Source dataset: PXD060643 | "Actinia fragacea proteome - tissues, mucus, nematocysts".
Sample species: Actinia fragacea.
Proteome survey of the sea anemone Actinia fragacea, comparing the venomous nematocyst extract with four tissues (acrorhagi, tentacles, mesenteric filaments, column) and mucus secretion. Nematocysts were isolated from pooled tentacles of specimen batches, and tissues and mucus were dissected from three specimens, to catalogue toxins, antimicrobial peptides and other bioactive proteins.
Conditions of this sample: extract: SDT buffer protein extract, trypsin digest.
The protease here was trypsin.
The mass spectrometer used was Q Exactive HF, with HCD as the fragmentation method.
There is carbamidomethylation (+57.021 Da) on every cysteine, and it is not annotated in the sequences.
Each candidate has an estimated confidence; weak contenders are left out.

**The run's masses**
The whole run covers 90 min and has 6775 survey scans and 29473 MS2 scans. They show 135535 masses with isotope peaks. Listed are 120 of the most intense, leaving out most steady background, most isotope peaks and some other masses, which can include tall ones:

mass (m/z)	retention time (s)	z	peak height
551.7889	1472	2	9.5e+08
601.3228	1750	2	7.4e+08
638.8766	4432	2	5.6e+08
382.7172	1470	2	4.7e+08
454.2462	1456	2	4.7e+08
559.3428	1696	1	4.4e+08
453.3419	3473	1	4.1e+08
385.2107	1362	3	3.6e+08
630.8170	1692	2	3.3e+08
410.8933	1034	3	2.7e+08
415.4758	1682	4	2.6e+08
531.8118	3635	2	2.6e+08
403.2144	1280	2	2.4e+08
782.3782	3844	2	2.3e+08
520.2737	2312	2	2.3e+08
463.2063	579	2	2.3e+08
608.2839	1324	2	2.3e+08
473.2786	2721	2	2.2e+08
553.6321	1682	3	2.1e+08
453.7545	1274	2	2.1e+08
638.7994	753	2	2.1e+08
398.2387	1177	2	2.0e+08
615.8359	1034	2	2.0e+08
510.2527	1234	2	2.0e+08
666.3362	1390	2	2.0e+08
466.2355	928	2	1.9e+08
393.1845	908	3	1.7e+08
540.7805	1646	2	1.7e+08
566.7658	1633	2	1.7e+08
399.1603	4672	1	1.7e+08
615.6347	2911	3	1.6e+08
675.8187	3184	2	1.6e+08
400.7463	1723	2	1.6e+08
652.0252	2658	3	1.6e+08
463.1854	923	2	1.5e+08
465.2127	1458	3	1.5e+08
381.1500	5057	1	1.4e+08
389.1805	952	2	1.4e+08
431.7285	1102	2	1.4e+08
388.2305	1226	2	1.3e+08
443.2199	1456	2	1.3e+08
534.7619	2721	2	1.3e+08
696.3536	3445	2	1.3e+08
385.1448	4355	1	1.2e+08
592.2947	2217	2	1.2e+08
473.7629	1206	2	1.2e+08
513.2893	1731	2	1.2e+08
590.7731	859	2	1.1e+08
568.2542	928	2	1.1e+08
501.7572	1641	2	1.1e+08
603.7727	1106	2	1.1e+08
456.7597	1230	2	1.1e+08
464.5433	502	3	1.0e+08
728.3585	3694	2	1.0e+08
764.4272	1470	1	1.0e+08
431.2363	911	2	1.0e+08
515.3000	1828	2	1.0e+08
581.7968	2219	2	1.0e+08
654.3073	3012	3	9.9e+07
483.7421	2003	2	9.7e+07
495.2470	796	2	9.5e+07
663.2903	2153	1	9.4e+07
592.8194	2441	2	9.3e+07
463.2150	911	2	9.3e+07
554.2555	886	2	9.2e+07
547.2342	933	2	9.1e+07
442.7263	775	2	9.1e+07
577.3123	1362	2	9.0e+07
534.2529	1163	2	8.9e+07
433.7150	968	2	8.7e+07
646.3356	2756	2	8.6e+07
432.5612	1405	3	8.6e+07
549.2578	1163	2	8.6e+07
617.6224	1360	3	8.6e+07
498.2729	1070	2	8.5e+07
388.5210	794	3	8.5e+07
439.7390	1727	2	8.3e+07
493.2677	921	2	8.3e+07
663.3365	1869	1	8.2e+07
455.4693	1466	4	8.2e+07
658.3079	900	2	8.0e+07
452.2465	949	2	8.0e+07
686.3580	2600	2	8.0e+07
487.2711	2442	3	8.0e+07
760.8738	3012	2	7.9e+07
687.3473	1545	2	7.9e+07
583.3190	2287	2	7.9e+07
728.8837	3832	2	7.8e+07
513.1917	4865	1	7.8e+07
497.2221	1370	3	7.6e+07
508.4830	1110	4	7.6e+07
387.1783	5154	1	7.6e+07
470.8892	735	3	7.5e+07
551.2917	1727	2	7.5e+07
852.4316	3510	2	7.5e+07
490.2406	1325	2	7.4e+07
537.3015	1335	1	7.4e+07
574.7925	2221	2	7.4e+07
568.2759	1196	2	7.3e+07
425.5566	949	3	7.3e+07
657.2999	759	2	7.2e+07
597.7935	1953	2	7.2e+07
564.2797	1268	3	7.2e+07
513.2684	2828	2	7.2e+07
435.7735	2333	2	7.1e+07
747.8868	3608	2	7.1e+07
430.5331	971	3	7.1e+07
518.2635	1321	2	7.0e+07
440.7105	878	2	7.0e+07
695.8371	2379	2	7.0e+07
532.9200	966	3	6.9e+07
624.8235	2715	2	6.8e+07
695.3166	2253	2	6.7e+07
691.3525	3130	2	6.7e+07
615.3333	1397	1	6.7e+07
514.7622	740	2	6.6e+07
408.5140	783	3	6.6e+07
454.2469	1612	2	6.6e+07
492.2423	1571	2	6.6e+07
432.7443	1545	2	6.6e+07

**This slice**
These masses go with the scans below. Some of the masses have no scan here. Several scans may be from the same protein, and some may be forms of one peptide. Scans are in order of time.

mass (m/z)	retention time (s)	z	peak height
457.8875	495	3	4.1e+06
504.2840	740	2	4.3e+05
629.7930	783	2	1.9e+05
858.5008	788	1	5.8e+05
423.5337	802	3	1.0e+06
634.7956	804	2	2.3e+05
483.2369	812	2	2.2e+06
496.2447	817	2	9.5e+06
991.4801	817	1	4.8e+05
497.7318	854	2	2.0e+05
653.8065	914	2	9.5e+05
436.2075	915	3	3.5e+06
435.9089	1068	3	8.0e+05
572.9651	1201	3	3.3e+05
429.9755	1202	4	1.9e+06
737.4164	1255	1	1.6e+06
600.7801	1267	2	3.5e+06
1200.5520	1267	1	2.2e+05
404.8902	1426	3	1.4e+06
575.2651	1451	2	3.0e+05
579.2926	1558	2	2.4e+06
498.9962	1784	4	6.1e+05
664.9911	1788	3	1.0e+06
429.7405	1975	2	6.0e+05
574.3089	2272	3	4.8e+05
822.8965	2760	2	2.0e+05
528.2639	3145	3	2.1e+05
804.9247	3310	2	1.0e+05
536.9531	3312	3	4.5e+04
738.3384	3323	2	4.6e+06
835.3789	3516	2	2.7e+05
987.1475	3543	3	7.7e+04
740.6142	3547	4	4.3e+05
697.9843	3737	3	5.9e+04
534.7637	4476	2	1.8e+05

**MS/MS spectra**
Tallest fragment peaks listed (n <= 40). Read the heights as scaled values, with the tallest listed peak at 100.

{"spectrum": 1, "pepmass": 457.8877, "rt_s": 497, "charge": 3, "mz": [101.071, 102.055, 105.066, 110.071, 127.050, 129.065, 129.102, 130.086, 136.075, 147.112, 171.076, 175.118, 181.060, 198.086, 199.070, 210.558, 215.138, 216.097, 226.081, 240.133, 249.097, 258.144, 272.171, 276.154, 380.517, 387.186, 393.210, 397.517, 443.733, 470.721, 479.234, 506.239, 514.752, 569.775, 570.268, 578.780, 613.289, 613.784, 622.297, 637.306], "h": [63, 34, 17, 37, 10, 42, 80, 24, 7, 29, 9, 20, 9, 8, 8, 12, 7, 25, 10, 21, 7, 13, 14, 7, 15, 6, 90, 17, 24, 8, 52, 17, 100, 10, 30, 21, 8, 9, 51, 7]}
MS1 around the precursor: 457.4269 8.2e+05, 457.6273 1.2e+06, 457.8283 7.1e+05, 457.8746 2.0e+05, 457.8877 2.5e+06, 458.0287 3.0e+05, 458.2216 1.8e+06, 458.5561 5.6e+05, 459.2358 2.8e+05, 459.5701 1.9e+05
Sequence: GASQAGDH(ox)FGRPR
Est. probability: 60%
Runners-up: GASQAGDHFGRP(ox)R 10%
Protein: Transgelin (LOC116290234, A0A6P8HBT5, Actinia tenebrosa), if the peptide is right
Fragment annotation, assuming the first:
y1 175.118
y2 272.171
y6^2+ 393.210
y8^2+ 479.234
y9^2+ 514.752
y10^2+ 578.780
y11^2+ 622.297
b2 129.065
b3 216.097
y8-NH3^2+ 470.721
y9-NH3^2+ 506.239
y10-H2O^2+ 569.775
y10-NH3^2+ 570.268
y11-H2O^2+ 613.289
y11-NH3^2+ 613.784
b3-H2O 198.086
a2 101.071
immonium H 110.071

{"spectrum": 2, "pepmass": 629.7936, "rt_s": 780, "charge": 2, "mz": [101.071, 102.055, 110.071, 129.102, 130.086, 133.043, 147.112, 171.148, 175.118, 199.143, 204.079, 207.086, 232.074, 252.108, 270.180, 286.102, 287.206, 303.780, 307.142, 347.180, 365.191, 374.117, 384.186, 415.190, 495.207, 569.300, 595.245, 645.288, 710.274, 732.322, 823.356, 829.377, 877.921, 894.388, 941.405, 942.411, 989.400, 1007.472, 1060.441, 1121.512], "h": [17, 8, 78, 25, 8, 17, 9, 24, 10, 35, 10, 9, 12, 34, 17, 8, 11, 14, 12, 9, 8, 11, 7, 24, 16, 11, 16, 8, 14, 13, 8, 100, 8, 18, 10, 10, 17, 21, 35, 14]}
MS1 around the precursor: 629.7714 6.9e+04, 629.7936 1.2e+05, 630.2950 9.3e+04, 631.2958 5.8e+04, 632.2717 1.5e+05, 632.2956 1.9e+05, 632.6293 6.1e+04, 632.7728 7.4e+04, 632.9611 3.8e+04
Sequence: HNLALDSNSCK
Est. probability: 99%
Protein: Uncharacterized protein LOC116301573 (LOC116301573, A0A6P8IJ49, Actinia tenebrosa)
Fragment annotation:
y1 147.112
y2 307.142
y5 595.245
y6 710.274
y7 823.356
y8 894.388
y9 1007.472
y10 1121.512
b2 252.108
b3 365.191
y1-H2O 129.102
y1-NH3 130.086
b3-H2O 347.180
immonium H 110.071
immonium C(cam) 133.043

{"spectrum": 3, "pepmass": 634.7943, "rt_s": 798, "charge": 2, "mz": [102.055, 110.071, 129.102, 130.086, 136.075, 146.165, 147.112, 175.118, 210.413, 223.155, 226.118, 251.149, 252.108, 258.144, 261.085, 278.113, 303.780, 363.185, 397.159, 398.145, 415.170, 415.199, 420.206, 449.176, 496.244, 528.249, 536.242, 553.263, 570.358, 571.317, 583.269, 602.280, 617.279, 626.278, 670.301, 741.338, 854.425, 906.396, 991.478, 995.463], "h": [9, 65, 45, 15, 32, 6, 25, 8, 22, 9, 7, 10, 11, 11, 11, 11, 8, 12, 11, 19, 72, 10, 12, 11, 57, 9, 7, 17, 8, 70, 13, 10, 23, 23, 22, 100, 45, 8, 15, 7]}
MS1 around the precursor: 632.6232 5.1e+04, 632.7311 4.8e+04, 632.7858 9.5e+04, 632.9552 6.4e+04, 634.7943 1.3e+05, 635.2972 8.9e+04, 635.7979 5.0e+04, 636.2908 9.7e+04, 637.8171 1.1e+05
Sequence: YNHIASYGSEK
Est. probability: 99%
Protein: Elongation factor 1-beta (LOC116294457, A0A6P8HZ19, Actinia tenebrosa)
Fragment annotation:
y1 147.112
y3 363.185
y4 420.206
y5 583.269
y6 670.301
y7 741.338
y8 854.425
y9 991.478
y9^2+ 496.244
y10^2+ 553.263
b2 278.113
b3 415.170
b4 528.249
b8 906.396
y1-H2O 129.102
y1-NH3 130.086
y2-H2O 258.144
b2-NH3 261.085
b3-H2O 397.159
b3-NH3 398.145
precursor-NH3^2+ 626.278
int(HI-CO) 223.155
int(HI) 251.149
int(NH) 252.108
immonium E 102.055
immonium H 110.071
immonium Y 136.075

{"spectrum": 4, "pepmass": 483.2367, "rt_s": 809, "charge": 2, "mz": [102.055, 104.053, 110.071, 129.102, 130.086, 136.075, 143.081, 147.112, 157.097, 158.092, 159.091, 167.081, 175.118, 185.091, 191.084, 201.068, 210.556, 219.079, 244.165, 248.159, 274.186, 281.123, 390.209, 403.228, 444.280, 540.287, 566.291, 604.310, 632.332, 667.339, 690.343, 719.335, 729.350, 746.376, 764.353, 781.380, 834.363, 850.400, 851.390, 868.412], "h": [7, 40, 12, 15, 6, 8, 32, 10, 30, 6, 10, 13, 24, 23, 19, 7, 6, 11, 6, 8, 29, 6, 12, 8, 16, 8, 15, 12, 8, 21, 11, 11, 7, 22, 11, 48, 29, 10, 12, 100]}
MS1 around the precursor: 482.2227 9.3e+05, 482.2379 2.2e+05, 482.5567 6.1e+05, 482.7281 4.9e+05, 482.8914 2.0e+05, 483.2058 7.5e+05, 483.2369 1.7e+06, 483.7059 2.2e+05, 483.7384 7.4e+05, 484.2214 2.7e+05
Sequence: PSNTYEVR
Est. probability: 99%
Protein: Calreticulin (LOC116307343, A0A6P8J0L6, Actinia tenebrosa)
Fragment annotation:
y1 175.118
y2 274.186
y3 403.228
y4 566.291
y5 667.339
y6 781.380
y7 868.412
b2 185.091
y1-NH3 158.092
y6-NH3 764.353
y7-H2O 850.400
y7-NH3 851.390
b2-H2O 167.081
b3-H2O 281.123
a2 157.097
immonium E 102.055
immonium Y 136.075

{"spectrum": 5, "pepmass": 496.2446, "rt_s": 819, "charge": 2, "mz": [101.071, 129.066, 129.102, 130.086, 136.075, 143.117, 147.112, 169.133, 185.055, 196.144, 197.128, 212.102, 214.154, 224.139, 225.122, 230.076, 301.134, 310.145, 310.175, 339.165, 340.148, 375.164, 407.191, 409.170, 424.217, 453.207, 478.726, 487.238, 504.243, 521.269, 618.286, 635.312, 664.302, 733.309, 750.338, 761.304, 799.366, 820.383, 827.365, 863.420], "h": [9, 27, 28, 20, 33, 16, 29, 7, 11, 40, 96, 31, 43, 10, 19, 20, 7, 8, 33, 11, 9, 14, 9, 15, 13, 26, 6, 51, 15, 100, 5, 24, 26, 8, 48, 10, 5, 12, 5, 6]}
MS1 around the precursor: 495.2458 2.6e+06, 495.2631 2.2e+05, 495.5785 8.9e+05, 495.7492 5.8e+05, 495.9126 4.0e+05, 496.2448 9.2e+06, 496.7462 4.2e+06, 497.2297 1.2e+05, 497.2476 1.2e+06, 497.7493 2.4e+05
Sequence: QIDNPNYK
Est. probability: 99%
Protein: Calreticulin (LOC116307343, A0A6P8J0L6, Actinia tenebrosa)
Fragment annotation:
y1 147.112
y2 310.175
y3 424.217
y4 521.269
y5 635.312
y6 750.338
y7 863.420
y1-H2O 129.102
y1-NH3 130.086
y3-NH3 407.191
y4-NH3 504.243
y5-NH3 618.286
y6-NH3 733.309
b2-H2O 224.139
b2-NH3 225.122
b3-H2O 339.165
b3-NH3 340.148
b4-H2O 453.207
b6-H2O 664.302
b7-H2O 827.365
a1 101.071
a2 214.154
precursor-H2O^2+ 487.238
int(NP) 212.102
int(DN) 230.076
int(PNY) 375.164
immonium Y 136.075

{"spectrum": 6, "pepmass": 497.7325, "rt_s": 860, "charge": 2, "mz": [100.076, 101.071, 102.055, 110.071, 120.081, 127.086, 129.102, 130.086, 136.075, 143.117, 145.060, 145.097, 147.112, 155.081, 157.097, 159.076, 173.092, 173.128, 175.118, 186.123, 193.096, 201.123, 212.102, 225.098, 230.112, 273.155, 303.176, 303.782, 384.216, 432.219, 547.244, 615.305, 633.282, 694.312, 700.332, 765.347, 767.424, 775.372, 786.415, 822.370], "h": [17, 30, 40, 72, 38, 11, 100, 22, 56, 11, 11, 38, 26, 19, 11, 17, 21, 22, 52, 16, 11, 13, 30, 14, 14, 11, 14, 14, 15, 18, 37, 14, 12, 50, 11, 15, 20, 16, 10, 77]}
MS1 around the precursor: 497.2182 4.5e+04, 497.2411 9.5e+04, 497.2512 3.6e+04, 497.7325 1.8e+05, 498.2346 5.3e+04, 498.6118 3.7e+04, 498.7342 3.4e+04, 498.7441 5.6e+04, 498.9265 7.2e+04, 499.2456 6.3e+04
Sequence: ATGAFDEQR
Est. probability: 99%
Protein: Leucine zipper transcription factor-like protein 1 (LOC116298142, A0A6P8IBW7, Actinia tenebrosa)
Fragment annotation:
y1 175.118
y2 303.176
y3 432.219
y4 547.244
y5 694.312
y6 765.347
y7 822.370
b2 173.092
b3 230.112
b2-H2O 155.081
b3-H2O 212.102
a2 145.097
int(TG) 159.076
immonium Q 101.071
immonium E 102.055
immonium F 120.081

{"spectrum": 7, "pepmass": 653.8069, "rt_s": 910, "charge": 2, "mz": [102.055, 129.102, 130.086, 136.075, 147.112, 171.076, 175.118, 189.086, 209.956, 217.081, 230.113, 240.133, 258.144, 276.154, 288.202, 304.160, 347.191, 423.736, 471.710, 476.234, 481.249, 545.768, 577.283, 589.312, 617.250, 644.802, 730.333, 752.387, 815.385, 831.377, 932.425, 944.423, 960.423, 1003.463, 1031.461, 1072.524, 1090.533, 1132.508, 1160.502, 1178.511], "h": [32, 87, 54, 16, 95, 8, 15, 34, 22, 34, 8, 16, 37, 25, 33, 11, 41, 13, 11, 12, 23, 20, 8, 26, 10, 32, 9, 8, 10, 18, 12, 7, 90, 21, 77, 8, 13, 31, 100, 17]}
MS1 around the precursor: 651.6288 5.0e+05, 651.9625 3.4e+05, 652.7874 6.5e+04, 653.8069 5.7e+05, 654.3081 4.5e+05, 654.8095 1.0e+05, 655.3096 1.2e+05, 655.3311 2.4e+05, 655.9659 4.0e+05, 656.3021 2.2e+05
Sequence: SEEDRLTEAEK
Est. probability: 99%
Protein: Radixin-like (LOC116291125, A0A6P8HCD8, Actinia tenebrosa)
Fragment annotation:
y1 147.112
y2 276.154
y3 347.191
y4 476.234
y5 577.283
y7^2+ 423.736
y8^2+ 481.249
y9 1090.533
y9^2+ 545.768
b2 217.081
b5 617.250
b6 730.333
b7 831.377
b8 960.423
b9 1031.461
b10 1160.502
y1-H2O 129.102
y1-NH3 130.086
y2-H2O 258.144
y9-H2O 1072.524
b8-H2O^2+ 471.710
a2 189.086
a8 932.425
a9 1003.463
a10 1132.508
precursor-H2O^2+ 644.802
immonium E 102.055

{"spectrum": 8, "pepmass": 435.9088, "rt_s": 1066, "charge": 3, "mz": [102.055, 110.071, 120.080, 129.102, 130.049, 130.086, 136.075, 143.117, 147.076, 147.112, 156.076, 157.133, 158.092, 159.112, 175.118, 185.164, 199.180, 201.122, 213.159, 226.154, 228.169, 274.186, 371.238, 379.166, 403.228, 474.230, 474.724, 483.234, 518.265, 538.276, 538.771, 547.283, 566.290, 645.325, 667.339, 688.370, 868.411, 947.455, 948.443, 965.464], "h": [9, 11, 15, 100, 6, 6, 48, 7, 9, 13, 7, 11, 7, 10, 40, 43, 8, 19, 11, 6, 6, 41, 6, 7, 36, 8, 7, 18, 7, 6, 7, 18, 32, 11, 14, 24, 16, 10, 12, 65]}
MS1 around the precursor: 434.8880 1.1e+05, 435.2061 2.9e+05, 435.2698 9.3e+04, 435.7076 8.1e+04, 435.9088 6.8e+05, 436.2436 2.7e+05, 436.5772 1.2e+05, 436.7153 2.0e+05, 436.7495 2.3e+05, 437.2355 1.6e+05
Compared with scan 4, this peptide measures about 340.25 Da heavier. The peaks in common include scan 4's y1, y2, y3, y4, y5 and y7.
Sequence: IVKPSNTYEVR
Est. probability: 99%
Protein: Calreticulin (LOC116307343, A0A6P8J0L6, Actinia tenebrosa)
Fragment annotation:
y1 175.118
y2 274.186
y3 403.228
y4 566.290
y5 667.339
y7 868.411
y8 965.464
y8^2+ 483.234
y9^2+ 547.283
b2 213.159
y1-NH3 158.092
y8-H2O 947.455
y8-NH3 948.443
y8-H2O^2+ 474.230
y8-NH3^2+ 474.724
y9-H2O^2+ 538.276
y9-NH3^2+ 538.771
a2 185.164
int(KP) 226.154
int(VK) 228.169
immonium E 102.055
immonium Y 136.075

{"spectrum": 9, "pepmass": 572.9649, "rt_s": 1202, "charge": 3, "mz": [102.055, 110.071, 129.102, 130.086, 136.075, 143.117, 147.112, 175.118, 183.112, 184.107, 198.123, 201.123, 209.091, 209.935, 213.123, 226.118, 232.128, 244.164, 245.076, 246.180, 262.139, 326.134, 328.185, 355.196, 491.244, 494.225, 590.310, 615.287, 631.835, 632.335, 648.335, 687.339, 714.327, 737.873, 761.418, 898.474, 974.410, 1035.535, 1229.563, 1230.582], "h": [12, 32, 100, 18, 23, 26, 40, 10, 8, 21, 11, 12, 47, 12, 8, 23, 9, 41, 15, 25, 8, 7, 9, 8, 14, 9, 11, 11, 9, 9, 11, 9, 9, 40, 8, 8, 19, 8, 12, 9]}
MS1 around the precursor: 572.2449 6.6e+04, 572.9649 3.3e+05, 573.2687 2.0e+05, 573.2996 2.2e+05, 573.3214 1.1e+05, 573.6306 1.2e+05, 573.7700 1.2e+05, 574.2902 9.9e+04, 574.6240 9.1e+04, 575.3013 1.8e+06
Sequence: NKPDGGIHHICIEVK
Est. probability: 99%
Protein: Methylmalonyl-CoA epimerase, mitochondrial (LOC116306131, A0A6P8J344, Actinia tenebrosa)
Fragment annotation:
y1 147.112
y2 246.180
y5 648.335
y6 761.418
y7 898.474
y8 1035.535
y11^2+ 631.835
y13^2+ 737.873
b11^2+ 615.287
y1-H2O 129.102
y1-NH3 130.086
b2-NH3 226.118
immonium E 102.055
immonium H 110.071
y11^2+ isotope 632.335

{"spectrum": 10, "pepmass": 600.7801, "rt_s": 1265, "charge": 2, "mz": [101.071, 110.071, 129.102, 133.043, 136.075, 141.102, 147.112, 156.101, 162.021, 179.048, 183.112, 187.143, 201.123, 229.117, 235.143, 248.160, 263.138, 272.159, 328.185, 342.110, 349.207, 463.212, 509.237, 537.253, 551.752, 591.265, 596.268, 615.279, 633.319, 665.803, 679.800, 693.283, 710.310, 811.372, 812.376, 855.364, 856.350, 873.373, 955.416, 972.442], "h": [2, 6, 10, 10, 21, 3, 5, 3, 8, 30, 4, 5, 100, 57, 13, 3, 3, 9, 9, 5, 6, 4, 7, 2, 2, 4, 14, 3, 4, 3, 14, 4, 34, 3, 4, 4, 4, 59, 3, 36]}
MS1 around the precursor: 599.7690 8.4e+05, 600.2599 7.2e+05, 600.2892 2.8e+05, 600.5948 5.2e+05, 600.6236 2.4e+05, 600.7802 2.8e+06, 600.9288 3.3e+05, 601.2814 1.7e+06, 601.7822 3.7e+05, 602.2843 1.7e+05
Sequence: DIVYNSCTTK
Est. probability: 99%
Protein: Epididymal sperm-binding protein 1-like (LOC116287957, A0A6P8HCV8, Actinia tenebrosa)
Fragment annotation:
y1 147.112
y2 248.160
y3 349.207
y4 509.237
y5 596.268
y6 710.310
y7 873.373
y8 972.442
b2 229.117
b3 328.185
y1-H2O 129.102
y6-NH3 693.283
y7-H2O 855.364
y7-NH3 856.350
y8-NH3 955.416
a2 201.123
int(VY-CO) 235.143
int(VY) 263.138
immonium C(cam) 133.043
immonium Y 136.075

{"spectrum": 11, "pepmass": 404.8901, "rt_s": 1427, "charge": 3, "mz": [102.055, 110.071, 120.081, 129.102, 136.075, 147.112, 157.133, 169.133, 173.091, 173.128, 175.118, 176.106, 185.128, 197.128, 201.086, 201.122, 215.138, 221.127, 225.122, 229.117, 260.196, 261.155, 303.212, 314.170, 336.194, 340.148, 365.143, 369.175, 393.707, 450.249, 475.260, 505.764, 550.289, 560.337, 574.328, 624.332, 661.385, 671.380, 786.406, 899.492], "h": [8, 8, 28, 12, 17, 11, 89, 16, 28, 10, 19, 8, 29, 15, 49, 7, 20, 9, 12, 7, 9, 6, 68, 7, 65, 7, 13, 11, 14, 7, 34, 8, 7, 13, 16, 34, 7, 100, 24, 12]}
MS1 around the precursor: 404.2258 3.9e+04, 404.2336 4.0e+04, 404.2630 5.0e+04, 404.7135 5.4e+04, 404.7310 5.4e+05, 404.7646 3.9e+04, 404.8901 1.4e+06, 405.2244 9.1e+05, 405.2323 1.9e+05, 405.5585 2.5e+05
Sequence: IATQGALEQPGK
Est. probability: 75%
Protein: Lactadherin-like (LOC116297874, A0A6P8I3H2, Actinia tenebrosa), if the peptide is right
Fragment annotation:
y1 147.112
y11^2+ 550.289
b2 185.128
y1-H2O 129.102
y10-H2O^2+ 505.764
a2 157.133
int(ALE) 314.170
immonium E 102.055

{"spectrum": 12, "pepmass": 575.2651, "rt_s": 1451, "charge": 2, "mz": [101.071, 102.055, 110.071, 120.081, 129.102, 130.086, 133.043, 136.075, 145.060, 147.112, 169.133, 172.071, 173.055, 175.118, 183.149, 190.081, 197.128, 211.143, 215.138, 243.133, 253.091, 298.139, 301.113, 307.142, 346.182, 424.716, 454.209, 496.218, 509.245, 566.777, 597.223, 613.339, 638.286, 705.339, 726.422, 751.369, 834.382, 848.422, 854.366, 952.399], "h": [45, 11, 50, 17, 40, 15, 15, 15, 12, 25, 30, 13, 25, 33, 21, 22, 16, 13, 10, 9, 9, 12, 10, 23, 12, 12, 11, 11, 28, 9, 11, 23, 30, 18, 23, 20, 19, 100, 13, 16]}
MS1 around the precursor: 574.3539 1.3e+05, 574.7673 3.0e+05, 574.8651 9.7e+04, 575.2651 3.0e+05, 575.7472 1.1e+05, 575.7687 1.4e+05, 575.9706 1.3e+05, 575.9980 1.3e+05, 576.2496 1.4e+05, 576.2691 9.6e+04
Sequence: DGQPLEYGGGR isolated at M+1
Est. probability: 90%
Protein: Protein disulfide-isomerase (LOC116295368, A0A6P8I2E5, Actinia tenebrosa)
Fragment annotation:
y1 175.118
y4 346.182
y5 509.245
y6 638.286
y7 751.369
y8 848.422
y8^2+ 424.716
b2 173.055
b3 301.113
a2 145.060
int(GGG) 172.071
immonium Q 101.071
immonium E 102.055
immonium Y 136.075

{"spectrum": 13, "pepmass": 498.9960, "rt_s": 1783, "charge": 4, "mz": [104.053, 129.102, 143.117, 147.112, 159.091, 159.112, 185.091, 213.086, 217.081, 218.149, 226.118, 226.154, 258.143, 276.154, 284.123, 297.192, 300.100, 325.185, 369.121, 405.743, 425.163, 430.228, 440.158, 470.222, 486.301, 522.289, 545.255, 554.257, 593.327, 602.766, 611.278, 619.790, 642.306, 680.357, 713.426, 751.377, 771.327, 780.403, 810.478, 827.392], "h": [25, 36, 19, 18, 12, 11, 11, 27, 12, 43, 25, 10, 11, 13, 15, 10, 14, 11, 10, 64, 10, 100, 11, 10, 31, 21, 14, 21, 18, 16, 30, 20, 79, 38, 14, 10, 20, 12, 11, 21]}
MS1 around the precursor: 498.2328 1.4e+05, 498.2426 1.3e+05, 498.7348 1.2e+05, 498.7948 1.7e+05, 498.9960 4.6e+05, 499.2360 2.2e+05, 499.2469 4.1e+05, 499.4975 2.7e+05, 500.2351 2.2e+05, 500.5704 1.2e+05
Sequence: KPEDWDKPQNIPDPDAK
Est. probability: 99%
Protein: Calreticulin (LOC116307343, A0A6P8J0L6, Actinia tenebrosa)
Fragment annotation:
y1 147.112
y2 218.149
y4 430.228
y5 545.255
y6 642.306
b2 226.154
b4 470.222
b6 771.327
b10^2+ 619.790
y1-H2O 129.102
b9-NH3^2+ 554.257
b10-NH3^2+ 611.278
int(PD-CO) 185.091
int(PD) 213.086
int(PQ) 226.118
int(PDA) 284.123
int(NIP) 325.185
int(PDPD) 425.163
immonium W 159.091

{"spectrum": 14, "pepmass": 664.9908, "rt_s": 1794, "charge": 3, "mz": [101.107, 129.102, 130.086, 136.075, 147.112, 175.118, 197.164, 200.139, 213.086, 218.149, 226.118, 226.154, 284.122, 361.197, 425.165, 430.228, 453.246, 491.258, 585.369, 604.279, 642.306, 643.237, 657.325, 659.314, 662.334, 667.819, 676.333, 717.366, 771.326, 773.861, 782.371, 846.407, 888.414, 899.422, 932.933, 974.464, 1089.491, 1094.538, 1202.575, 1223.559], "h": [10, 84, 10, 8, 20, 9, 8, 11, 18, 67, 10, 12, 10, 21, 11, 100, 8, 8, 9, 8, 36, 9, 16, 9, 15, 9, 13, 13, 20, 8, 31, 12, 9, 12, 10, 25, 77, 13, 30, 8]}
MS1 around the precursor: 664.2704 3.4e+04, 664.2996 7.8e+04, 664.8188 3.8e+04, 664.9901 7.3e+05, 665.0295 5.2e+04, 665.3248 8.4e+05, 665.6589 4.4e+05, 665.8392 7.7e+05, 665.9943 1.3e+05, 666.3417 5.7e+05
The same neutral mass as scan 13, at another charge and at about the same time. Recurring here: that scan's b2, b6, y1, y2, y4 and y6.
Sequence: KPEDWDKPQNIPDPDAK
Est. probability: 99%
Protein: Calreticulin (LOC116307343, A0A6P8J0L6, Actinia tenebrosa)
Fragment annotation:
y1 147.112
y2 218.149
y4 430.228
y6 642.306
y10 1094.538
y16^2+ 932.933
b2 226.154
b6 771.326
b7 899.422
b11^2+ 676.333
b13^2+ 782.371
b15^2+ 888.414
y1-H2O 129.102
y1-NH3 130.086
y2-H2O 200.139
b11-NH3^2+ 667.819
b13-NH3^2+ 773.861
a1 101.107
precursor-NH3^3+ 659.314
int(PD) 213.086
int(PQ) 226.118
int(PDA) 284.122
int(PDPD) 425.165
int(PQNI) 453.246
int(PEDWD) 643.237
Likely co-fragmented peptide: KIDQEINEWR, 2+, precursor 665.84. Ions: y1 175.118, y2 361.197, y4 604.279, y5 717.366, y6 846.407, y7 974.464, y8 1089.491, y9 1202.575

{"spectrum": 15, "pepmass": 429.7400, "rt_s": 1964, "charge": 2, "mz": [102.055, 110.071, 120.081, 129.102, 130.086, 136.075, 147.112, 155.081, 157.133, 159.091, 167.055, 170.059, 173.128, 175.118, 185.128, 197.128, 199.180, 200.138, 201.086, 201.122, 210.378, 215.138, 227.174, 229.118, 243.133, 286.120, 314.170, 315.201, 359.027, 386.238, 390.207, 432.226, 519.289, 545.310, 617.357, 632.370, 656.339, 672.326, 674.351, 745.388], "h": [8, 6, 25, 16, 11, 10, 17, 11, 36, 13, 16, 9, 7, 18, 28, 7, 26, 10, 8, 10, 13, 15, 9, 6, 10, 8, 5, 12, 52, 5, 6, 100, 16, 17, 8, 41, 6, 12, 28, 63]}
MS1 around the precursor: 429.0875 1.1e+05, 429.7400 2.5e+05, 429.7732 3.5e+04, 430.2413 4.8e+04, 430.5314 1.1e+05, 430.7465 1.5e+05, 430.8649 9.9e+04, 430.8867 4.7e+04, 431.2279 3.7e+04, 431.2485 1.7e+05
Sequence: IAELPGMK
Est. probability: 99%
Protein: glutathione transferase (LOC116306842, A0A6P8IZ88, Actinia tenebrosa)
Fragment annotation:
y1 147.112
y4 432.226
y5 545.310
y6 674.351
y7 745.388
b2 185.128
b3 314.170
y1-H2O 129.102
y1-NH3 130.086
y6-H2O 656.339
a2 157.133
int(PG) 155.081
int(AE) 201.086
int(EL-CO) 215.138
int(EL) 243.133
int(PGM) 286.120
immonium E 102.055

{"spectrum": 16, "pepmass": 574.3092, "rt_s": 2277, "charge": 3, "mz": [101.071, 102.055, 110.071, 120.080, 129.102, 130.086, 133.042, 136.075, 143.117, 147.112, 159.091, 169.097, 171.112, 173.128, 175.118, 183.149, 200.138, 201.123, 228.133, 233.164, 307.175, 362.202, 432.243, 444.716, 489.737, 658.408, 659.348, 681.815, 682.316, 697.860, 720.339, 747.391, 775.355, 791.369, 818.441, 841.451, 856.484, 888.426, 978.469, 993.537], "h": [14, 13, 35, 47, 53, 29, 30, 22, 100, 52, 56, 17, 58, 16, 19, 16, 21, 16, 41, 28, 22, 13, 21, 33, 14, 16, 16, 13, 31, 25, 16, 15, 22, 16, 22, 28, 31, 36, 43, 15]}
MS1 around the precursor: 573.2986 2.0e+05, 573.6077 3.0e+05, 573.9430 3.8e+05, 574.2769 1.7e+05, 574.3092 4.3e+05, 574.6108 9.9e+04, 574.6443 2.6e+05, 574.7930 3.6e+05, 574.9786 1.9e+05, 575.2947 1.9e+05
Sequence: GGIVAAVCHGPAGIVNTK
Est. probability: 90%
Protein: Glyoxalase 3-like (LOC116288450, A0A6P8HEU5, Actinia tenebrosa)
Fragment annotation:
y1 147.112
y3 362.202
y9 856.484
y10 993.537
y14^2+ 697.860
y15^2+ 747.391
b3 228.133
y1-H2O 129.102
y1-NH3 130.086
a3 200.138
immonium H 110.071
immonium C(cam) 133.042
Likely co-fragmented peptide: AVCCLIGEVK, 2+, precursor 574.79. Ions: b2 171.112, y4 432.243, y6 658.408, y7 818.441, y8 978.469

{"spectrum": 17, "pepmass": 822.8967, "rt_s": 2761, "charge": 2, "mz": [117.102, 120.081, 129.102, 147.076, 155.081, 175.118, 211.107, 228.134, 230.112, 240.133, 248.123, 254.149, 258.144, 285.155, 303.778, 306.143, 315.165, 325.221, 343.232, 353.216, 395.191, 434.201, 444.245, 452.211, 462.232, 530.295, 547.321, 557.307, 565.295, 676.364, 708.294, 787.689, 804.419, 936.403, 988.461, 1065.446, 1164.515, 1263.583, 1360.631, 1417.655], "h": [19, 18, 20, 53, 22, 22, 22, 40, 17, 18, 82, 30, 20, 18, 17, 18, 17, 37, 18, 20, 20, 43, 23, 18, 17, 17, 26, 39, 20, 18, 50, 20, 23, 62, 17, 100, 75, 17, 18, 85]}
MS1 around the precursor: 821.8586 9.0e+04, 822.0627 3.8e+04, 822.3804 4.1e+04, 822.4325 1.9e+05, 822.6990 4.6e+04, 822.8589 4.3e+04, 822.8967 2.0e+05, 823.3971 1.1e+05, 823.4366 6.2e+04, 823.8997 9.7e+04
Sequence: VQGPVVELDGDEMTR
Est. probability: 99%
Protein: Isocitrate dehydrogenase [NADP] (LOC116303639, A0A6P8IQ88, Actinia tenebrosa)
Fragment annotation:
y1 175.118
y6 708.294
y8 936.403
y9 1065.446
y10 1164.515
y11 1263.583
y12 1360.631
y13 1417.655
b2 228.134
b3 285.155
b2-NH3 211.107
int(GP) 155.081
int(GPV) 254.149
int(GPVV) 353.216

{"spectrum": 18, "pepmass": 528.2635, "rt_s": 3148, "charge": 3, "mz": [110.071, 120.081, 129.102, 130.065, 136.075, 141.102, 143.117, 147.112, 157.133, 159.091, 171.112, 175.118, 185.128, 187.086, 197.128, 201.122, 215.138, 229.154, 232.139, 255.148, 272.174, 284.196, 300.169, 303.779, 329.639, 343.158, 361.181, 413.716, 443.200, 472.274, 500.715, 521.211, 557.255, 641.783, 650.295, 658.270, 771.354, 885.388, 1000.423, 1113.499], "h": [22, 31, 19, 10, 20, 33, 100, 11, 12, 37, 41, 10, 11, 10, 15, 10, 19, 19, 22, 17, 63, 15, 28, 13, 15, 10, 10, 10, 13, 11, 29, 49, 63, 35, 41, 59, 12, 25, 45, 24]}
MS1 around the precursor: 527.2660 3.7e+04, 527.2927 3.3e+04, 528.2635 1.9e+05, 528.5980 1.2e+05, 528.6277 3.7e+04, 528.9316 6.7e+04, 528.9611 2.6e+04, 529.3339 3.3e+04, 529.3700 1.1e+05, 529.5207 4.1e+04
Sequence: GIIWLDNLHCEGR
Est. probability: 99%
Protein: Deleted in malignant brain tumors 1 protein-like isoform X1 (LOC116287703, A0A6P8H1H4, Actinia tenebrosa)
Fragment annotation:
y1 175.118
y2 232.139
y3 361.181
y4 521.211
y5 658.270
y5^2+ 329.639
y6 771.354
y7 885.388
y7^2+ 443.200
y8 1000.423
y8^2+ 500.715
y9 1113.499
y9^2+ 557.255
y10^2+ 650.295
b2 171.112
b3 284.196
y10-NH3^2+ 641.783
a2 143.117
int(IW-CO) 272.174
int(IW) 300.169
int(LDN) 343.158
immonium H 110.071
immonium W 159.091

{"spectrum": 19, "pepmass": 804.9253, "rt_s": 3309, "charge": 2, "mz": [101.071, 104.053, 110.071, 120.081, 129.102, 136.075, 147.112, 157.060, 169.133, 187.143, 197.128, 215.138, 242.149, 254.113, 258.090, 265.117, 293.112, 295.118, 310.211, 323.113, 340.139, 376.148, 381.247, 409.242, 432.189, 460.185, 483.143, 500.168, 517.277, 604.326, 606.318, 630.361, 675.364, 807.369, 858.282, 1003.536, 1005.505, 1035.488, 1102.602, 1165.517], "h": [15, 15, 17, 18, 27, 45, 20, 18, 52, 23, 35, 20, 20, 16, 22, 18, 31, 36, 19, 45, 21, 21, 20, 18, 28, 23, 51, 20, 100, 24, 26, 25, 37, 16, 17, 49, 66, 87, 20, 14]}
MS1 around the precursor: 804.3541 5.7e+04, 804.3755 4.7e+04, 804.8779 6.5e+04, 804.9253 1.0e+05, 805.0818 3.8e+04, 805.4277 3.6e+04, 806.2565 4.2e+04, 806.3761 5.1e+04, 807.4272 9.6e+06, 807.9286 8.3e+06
Sequence: ITYEVTNIASELQK
Est. probability: 90%
Protein: MICOS complex subunit MIC60 (LOC116307369, A0A6P8J1K4, Actinia tenebrosa)
Fragment annotation:
y1 147.112
y5 604.326
y6 675.364
y9 1003.536
y10 1102.602
b2 215.138
y1-H2O 129.102
b2-H2O 197.128
a2 187.143
immonium Q 101.071
immonium Y 136.075

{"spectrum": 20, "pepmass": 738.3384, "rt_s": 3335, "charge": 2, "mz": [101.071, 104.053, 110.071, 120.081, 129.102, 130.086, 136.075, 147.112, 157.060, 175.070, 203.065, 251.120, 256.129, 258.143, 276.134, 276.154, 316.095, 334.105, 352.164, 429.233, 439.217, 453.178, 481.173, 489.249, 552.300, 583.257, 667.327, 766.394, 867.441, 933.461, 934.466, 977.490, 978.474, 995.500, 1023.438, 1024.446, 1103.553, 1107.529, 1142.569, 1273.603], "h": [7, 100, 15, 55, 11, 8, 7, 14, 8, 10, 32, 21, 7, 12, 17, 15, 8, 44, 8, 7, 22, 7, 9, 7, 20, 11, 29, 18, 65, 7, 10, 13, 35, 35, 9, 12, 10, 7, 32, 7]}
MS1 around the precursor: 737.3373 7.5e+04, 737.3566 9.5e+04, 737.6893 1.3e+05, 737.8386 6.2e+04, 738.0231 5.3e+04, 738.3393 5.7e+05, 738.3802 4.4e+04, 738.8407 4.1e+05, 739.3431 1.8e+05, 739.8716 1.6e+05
Sequence: SDMFQTVDLYEK
Est. probability: 99%
Protein: Transgelin (LOC116290234, A0A6P8HBT5, Actinia tenebrosa)
Fragment annotation:
y1 147.112
y2 276.154
y3 439.217
y4 552.300
y5 667.327
y6 766.394
y7 867.441
y8 995.500
y9 1142.569
y10 1273.603
b2 203.065
b3 334.105
b4 481.173
y1-H2O 129.102
y1-NH3 130.086
y2-H2O 258.143
y8-H2O 977.490
y8-NH3 978.474
y8-H2O^2+ 489.249
b3-H2O 316.095
a2 175.070
a4 453.178
int(FQ) 276.134
int(TVDL) 429.233
immonium Q 101.071
immonium M 104.053
immonium F 120.081
immonium Y 136.075

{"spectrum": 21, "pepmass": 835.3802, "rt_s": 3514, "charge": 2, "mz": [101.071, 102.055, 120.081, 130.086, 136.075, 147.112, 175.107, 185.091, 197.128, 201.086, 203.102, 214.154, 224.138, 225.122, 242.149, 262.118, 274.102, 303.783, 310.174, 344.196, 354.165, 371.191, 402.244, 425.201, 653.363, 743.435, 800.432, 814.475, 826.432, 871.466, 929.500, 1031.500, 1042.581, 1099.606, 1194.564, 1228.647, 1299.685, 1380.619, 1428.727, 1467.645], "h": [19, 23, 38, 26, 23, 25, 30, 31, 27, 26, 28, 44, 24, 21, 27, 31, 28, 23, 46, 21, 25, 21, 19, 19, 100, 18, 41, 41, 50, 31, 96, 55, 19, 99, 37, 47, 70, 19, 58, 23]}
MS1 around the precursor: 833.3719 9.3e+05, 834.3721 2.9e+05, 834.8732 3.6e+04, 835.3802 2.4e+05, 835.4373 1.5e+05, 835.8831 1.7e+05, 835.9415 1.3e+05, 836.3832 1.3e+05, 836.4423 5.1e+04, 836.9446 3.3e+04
Sequence: TTSGEYCAFPFVYK
Est. probability: 99%
Protein: Epididymal sperm-binding protein 1-like (LOC116287957, A0A6P8HCV8, Actinia tenebrosa)
Fragment annotation:
y1 147.112
y2 310.174
y5 653.363
y6 800.432
y7 871.466
y8 1031.500
y9 1194.564
y11 1380.619
y12 1467.645
b2 203.102
y1-NH3 130.086
b2-H2O 185.091
a2 175.107
int(SGE) 274.102
int(PFV) 344.196
immonium E 102.055
immonium F 120.081
immonium Y 136.075
Likely co-fragmented peptide: QLEAEGIDAEVINLR, 2+, precursor 835.44. Ions: b2 242.149, b3 371.191, y3 402.244, y6 743.435, y7 814.475, y8 929.500, y9 1042.581, y10 1099.606, y11 1228.647, y12 1299.685, y13 1428.727

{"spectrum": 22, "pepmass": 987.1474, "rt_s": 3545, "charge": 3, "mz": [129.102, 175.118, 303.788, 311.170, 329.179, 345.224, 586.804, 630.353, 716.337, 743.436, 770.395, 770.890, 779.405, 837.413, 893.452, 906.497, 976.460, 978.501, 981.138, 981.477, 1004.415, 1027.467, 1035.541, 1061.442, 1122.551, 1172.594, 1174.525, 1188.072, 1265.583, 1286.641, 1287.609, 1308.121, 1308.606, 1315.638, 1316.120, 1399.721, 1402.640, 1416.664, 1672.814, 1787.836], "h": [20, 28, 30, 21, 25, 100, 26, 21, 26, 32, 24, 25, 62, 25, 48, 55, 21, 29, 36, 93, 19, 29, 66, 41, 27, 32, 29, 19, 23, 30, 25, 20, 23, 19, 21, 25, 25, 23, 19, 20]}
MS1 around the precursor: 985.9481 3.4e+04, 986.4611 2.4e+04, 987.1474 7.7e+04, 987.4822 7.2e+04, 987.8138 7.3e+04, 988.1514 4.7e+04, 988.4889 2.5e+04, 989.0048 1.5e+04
Sequence: KAEQQMCQGILDGTLNHEYLGIDGLR
Est. probability: 99%
Protein: Aspartate aminotransferase (LOC116291719, A0A6P8HQA5, Actinia tenebrosa)
Fragment annotation:
y1 175.118
y3 345.224
y6 630.353
y7 743.436
y8 906.497
y9 1035.541
y10 1172.594
y10^2+ 586.804
y11 1286.641
y12 1399.721
y14^2+ 779.405
y15 1672.814
y16^2+ 893.452
y18^2+ 978.501
y20^2+ 1122.551
y21^2+ 1188.072
y23^2+ 1316.120
b3 329.179
b6 716.337
b8 1004.415
b9 1061.442
b10 1174.525
b11 1287.609
b12 1402.640
b16 1787.836
b18^2+ 1027.467
b23^2+ 1308.121
y14-H2O^2+ 770.395
y14-NH3^2+ 770.890
b3-H2O 311.170
precursor-H2O^3+ 981.138
precursor-NH3^3+ 981.477

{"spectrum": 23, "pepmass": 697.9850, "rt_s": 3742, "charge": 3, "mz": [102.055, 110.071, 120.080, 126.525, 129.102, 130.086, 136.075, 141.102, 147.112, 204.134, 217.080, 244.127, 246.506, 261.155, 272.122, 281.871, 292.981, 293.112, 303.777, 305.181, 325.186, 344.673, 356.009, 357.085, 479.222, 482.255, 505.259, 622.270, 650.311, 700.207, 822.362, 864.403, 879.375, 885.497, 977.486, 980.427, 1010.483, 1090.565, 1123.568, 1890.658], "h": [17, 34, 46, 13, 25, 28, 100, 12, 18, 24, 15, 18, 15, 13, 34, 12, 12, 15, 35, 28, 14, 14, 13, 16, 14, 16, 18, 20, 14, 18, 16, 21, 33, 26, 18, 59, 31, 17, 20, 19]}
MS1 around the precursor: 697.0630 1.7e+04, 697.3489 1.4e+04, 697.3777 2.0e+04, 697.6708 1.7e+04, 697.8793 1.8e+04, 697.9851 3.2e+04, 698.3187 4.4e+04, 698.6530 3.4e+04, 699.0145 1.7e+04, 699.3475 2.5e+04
Sequence: no reliable match

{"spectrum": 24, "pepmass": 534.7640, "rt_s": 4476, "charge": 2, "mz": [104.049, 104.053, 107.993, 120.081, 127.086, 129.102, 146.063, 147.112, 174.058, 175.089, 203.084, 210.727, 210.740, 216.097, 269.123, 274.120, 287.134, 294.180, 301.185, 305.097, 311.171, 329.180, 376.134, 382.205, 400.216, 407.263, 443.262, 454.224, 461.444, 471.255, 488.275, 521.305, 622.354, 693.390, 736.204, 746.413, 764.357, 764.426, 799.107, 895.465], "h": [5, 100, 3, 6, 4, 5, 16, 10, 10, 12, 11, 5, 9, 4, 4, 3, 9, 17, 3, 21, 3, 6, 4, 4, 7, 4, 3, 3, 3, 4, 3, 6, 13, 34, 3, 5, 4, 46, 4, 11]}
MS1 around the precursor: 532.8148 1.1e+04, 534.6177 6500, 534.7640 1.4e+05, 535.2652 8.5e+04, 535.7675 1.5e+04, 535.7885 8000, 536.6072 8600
Sequence: (ac)-MMAATNLFK
Est. probability: 99%
Protein: Aspartate aminotransferase (LOC116291719, A0A6P8HQA5, Actinia tenebrosa)
Fragment annotation:
y1 147.112
y2 294.180
y3 407.263
y4 521.305
y5 622.354
y6 693.390
y7 764.426
y8 895.465
b1 174.058
b2 305.097
b3 376.134
y1-H2O 129.102
y7-H2O 746.413
a1 146.063
int(MA-CO) 175.089
int(MA) 203.084
int(TN) 216.097
int(ATN-H2O) 269.123
int(MAA) 274.120
int(ATN) 287.134
int(TNL-H2O) 311.171
int(TNL) 329.180
int(ATNL) 400.216
immonium M 104.053
immonium F 120.081

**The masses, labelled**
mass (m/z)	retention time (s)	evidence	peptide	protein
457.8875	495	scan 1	GASQAGDH(ox)FGRPR (uncertain)	Transgelin (A0A6P8HBT5), if the peptide is right
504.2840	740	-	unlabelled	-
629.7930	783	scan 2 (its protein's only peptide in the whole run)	HNLALDSNSCK	Uncharacterized protein LOC116301573 (A0A6P8IJ49) (rests on one peptide)
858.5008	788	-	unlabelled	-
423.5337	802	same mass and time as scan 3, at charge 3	YNHIASYGSEK	Elongation factor 1-beta (A0A6P8HZ19)
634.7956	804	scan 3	YNHIASYGSEK	Elongation factor 1-beta (A0A6P8HZ19)
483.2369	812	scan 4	PSNTYEVR	Calreticulin (A0A6P8J0L6)
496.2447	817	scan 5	QIDNPNYK	Calreticulin (A0A6P8J0L6)
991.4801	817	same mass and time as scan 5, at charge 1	QIDNPNYK	Calreticulin (A0A6P8J0L6)
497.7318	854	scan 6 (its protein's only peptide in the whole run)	ATGAFDEQR	Leucine zipper transcription factor-like protein 1 (A0A6P8IBW7) (rests on one peptide)
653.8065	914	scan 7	SEEDRLTEAEK	Radixin-like (A0A6P8HCD8)
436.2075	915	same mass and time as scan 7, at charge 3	SEEDRLTEAEK	Radixin-like (A0A6P8HCD8)
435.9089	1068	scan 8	IVKPSNTYEVR	Calreticulin (A0A6P8J0L6)
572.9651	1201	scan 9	NKPDGGIHHICIEVK	Methylmalonyl-CoA epimerase, mitochondrial (A0A6P8J344)
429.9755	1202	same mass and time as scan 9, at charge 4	NKPDGGIHHICIEVK	Methylmalonyl-CoA epimerase, mitochondrial (A0A6P8J344)
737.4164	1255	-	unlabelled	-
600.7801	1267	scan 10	DIVYNSCTTK	Epididymal sperm-binding protein 1-like (A0A6P8HCV8)
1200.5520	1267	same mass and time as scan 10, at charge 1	DIVYNSCTTK	Epididymal sperm-binding protein 1-like (A0A6P8HCV8)
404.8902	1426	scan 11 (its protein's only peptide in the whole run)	IATQGALEQPGK (uncertain)	Lactadherin-like (A0A6P8I3H2), if the peptide is right (rests on one peptide)
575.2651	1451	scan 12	DGQPLEYGGGR isolated at M+1	Protein disulfide-isomerase (A0A6P8I2E5)
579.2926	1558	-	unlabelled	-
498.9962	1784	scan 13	KPEDWDKPQNIPDPDAK	Calreticulin (A0A6P8J0L6)
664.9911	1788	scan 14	KPEDWDKPQNIPDPDAK	Calreticulin (A0A6P8J0L6)
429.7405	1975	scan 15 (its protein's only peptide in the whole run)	IAELPGMK	glutathione transferase (A0A6P8IZ88) (rests on one peptide)
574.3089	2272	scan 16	GGIVAAVCHGPAGIVNTK	Glyoxalase 3-like (A0A6P8HEU5)
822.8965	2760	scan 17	VQGPVVELDGDEMTR	Isocitrate dehydrogenase [NADP] (A0A6P8IQ88)
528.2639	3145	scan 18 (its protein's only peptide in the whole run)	GIIWLDNLHCEGR	Deleted in malignant brain tumors 1 protein-like isoform X1 (A0A6P8H1H4) (rests on one peptide)
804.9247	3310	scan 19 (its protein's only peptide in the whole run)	ITYEVTNIASELQK	MICOS complex subunit MIC60 (A0A6P8J1K4) (rests on one peptide)
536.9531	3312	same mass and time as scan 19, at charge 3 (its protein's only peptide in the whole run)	ITYEVTNIASELQK	MICOS complex subunit MIC60 (A0A6P8J1K4) (rests on one peptide)
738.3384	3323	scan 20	SDMFQTVDLYEK	Transgelin (A0A6P8HBT5)
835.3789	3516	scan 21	TTSGEYCAFPFVYK	Epididymal sperm-binding protein 1-like (A0A6P8HCV8)
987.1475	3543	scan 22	KAEQQMCQGILDGTLNHEYLGIDGLR	Aspartate aminotransferase (A0A6P8HQA5)
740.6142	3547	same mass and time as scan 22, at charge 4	KAEQQMCQGILDGTLNHEYLGIDGLR	Aspartate aminotransferase (A0A6P8HQA5)
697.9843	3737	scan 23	unlabelled	-
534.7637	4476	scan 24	(ac)-MMAATNLFK	Aspartate aminotransferase (A0A6P8HQA5)

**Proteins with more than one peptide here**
- Scans 4, 5, 8, 13 and 14: 4 peptides of Calreticulin (LOC116307343, A0A6P8J0L6, Actinia tenebrosa). These scans cover residues 174-184, 231-247 and 278-285 of its 439 residues.
- Scans 10 and 21: 2 peptides of Epididymal sperm-binding protein 1-like (LOC116287957, A0A6P8HCV8, Actinia tenebrosa). These scans cover residues 40-49 and 190-203 of its 294 residues.
- Scans 22 and 24: 2 peptides of Aspartate aminotransferase (LOC116291719, A0A6P8HQA5, Actinia tenebrosa). These scans cover residues 1-9 and 57-82 of its 413 residues.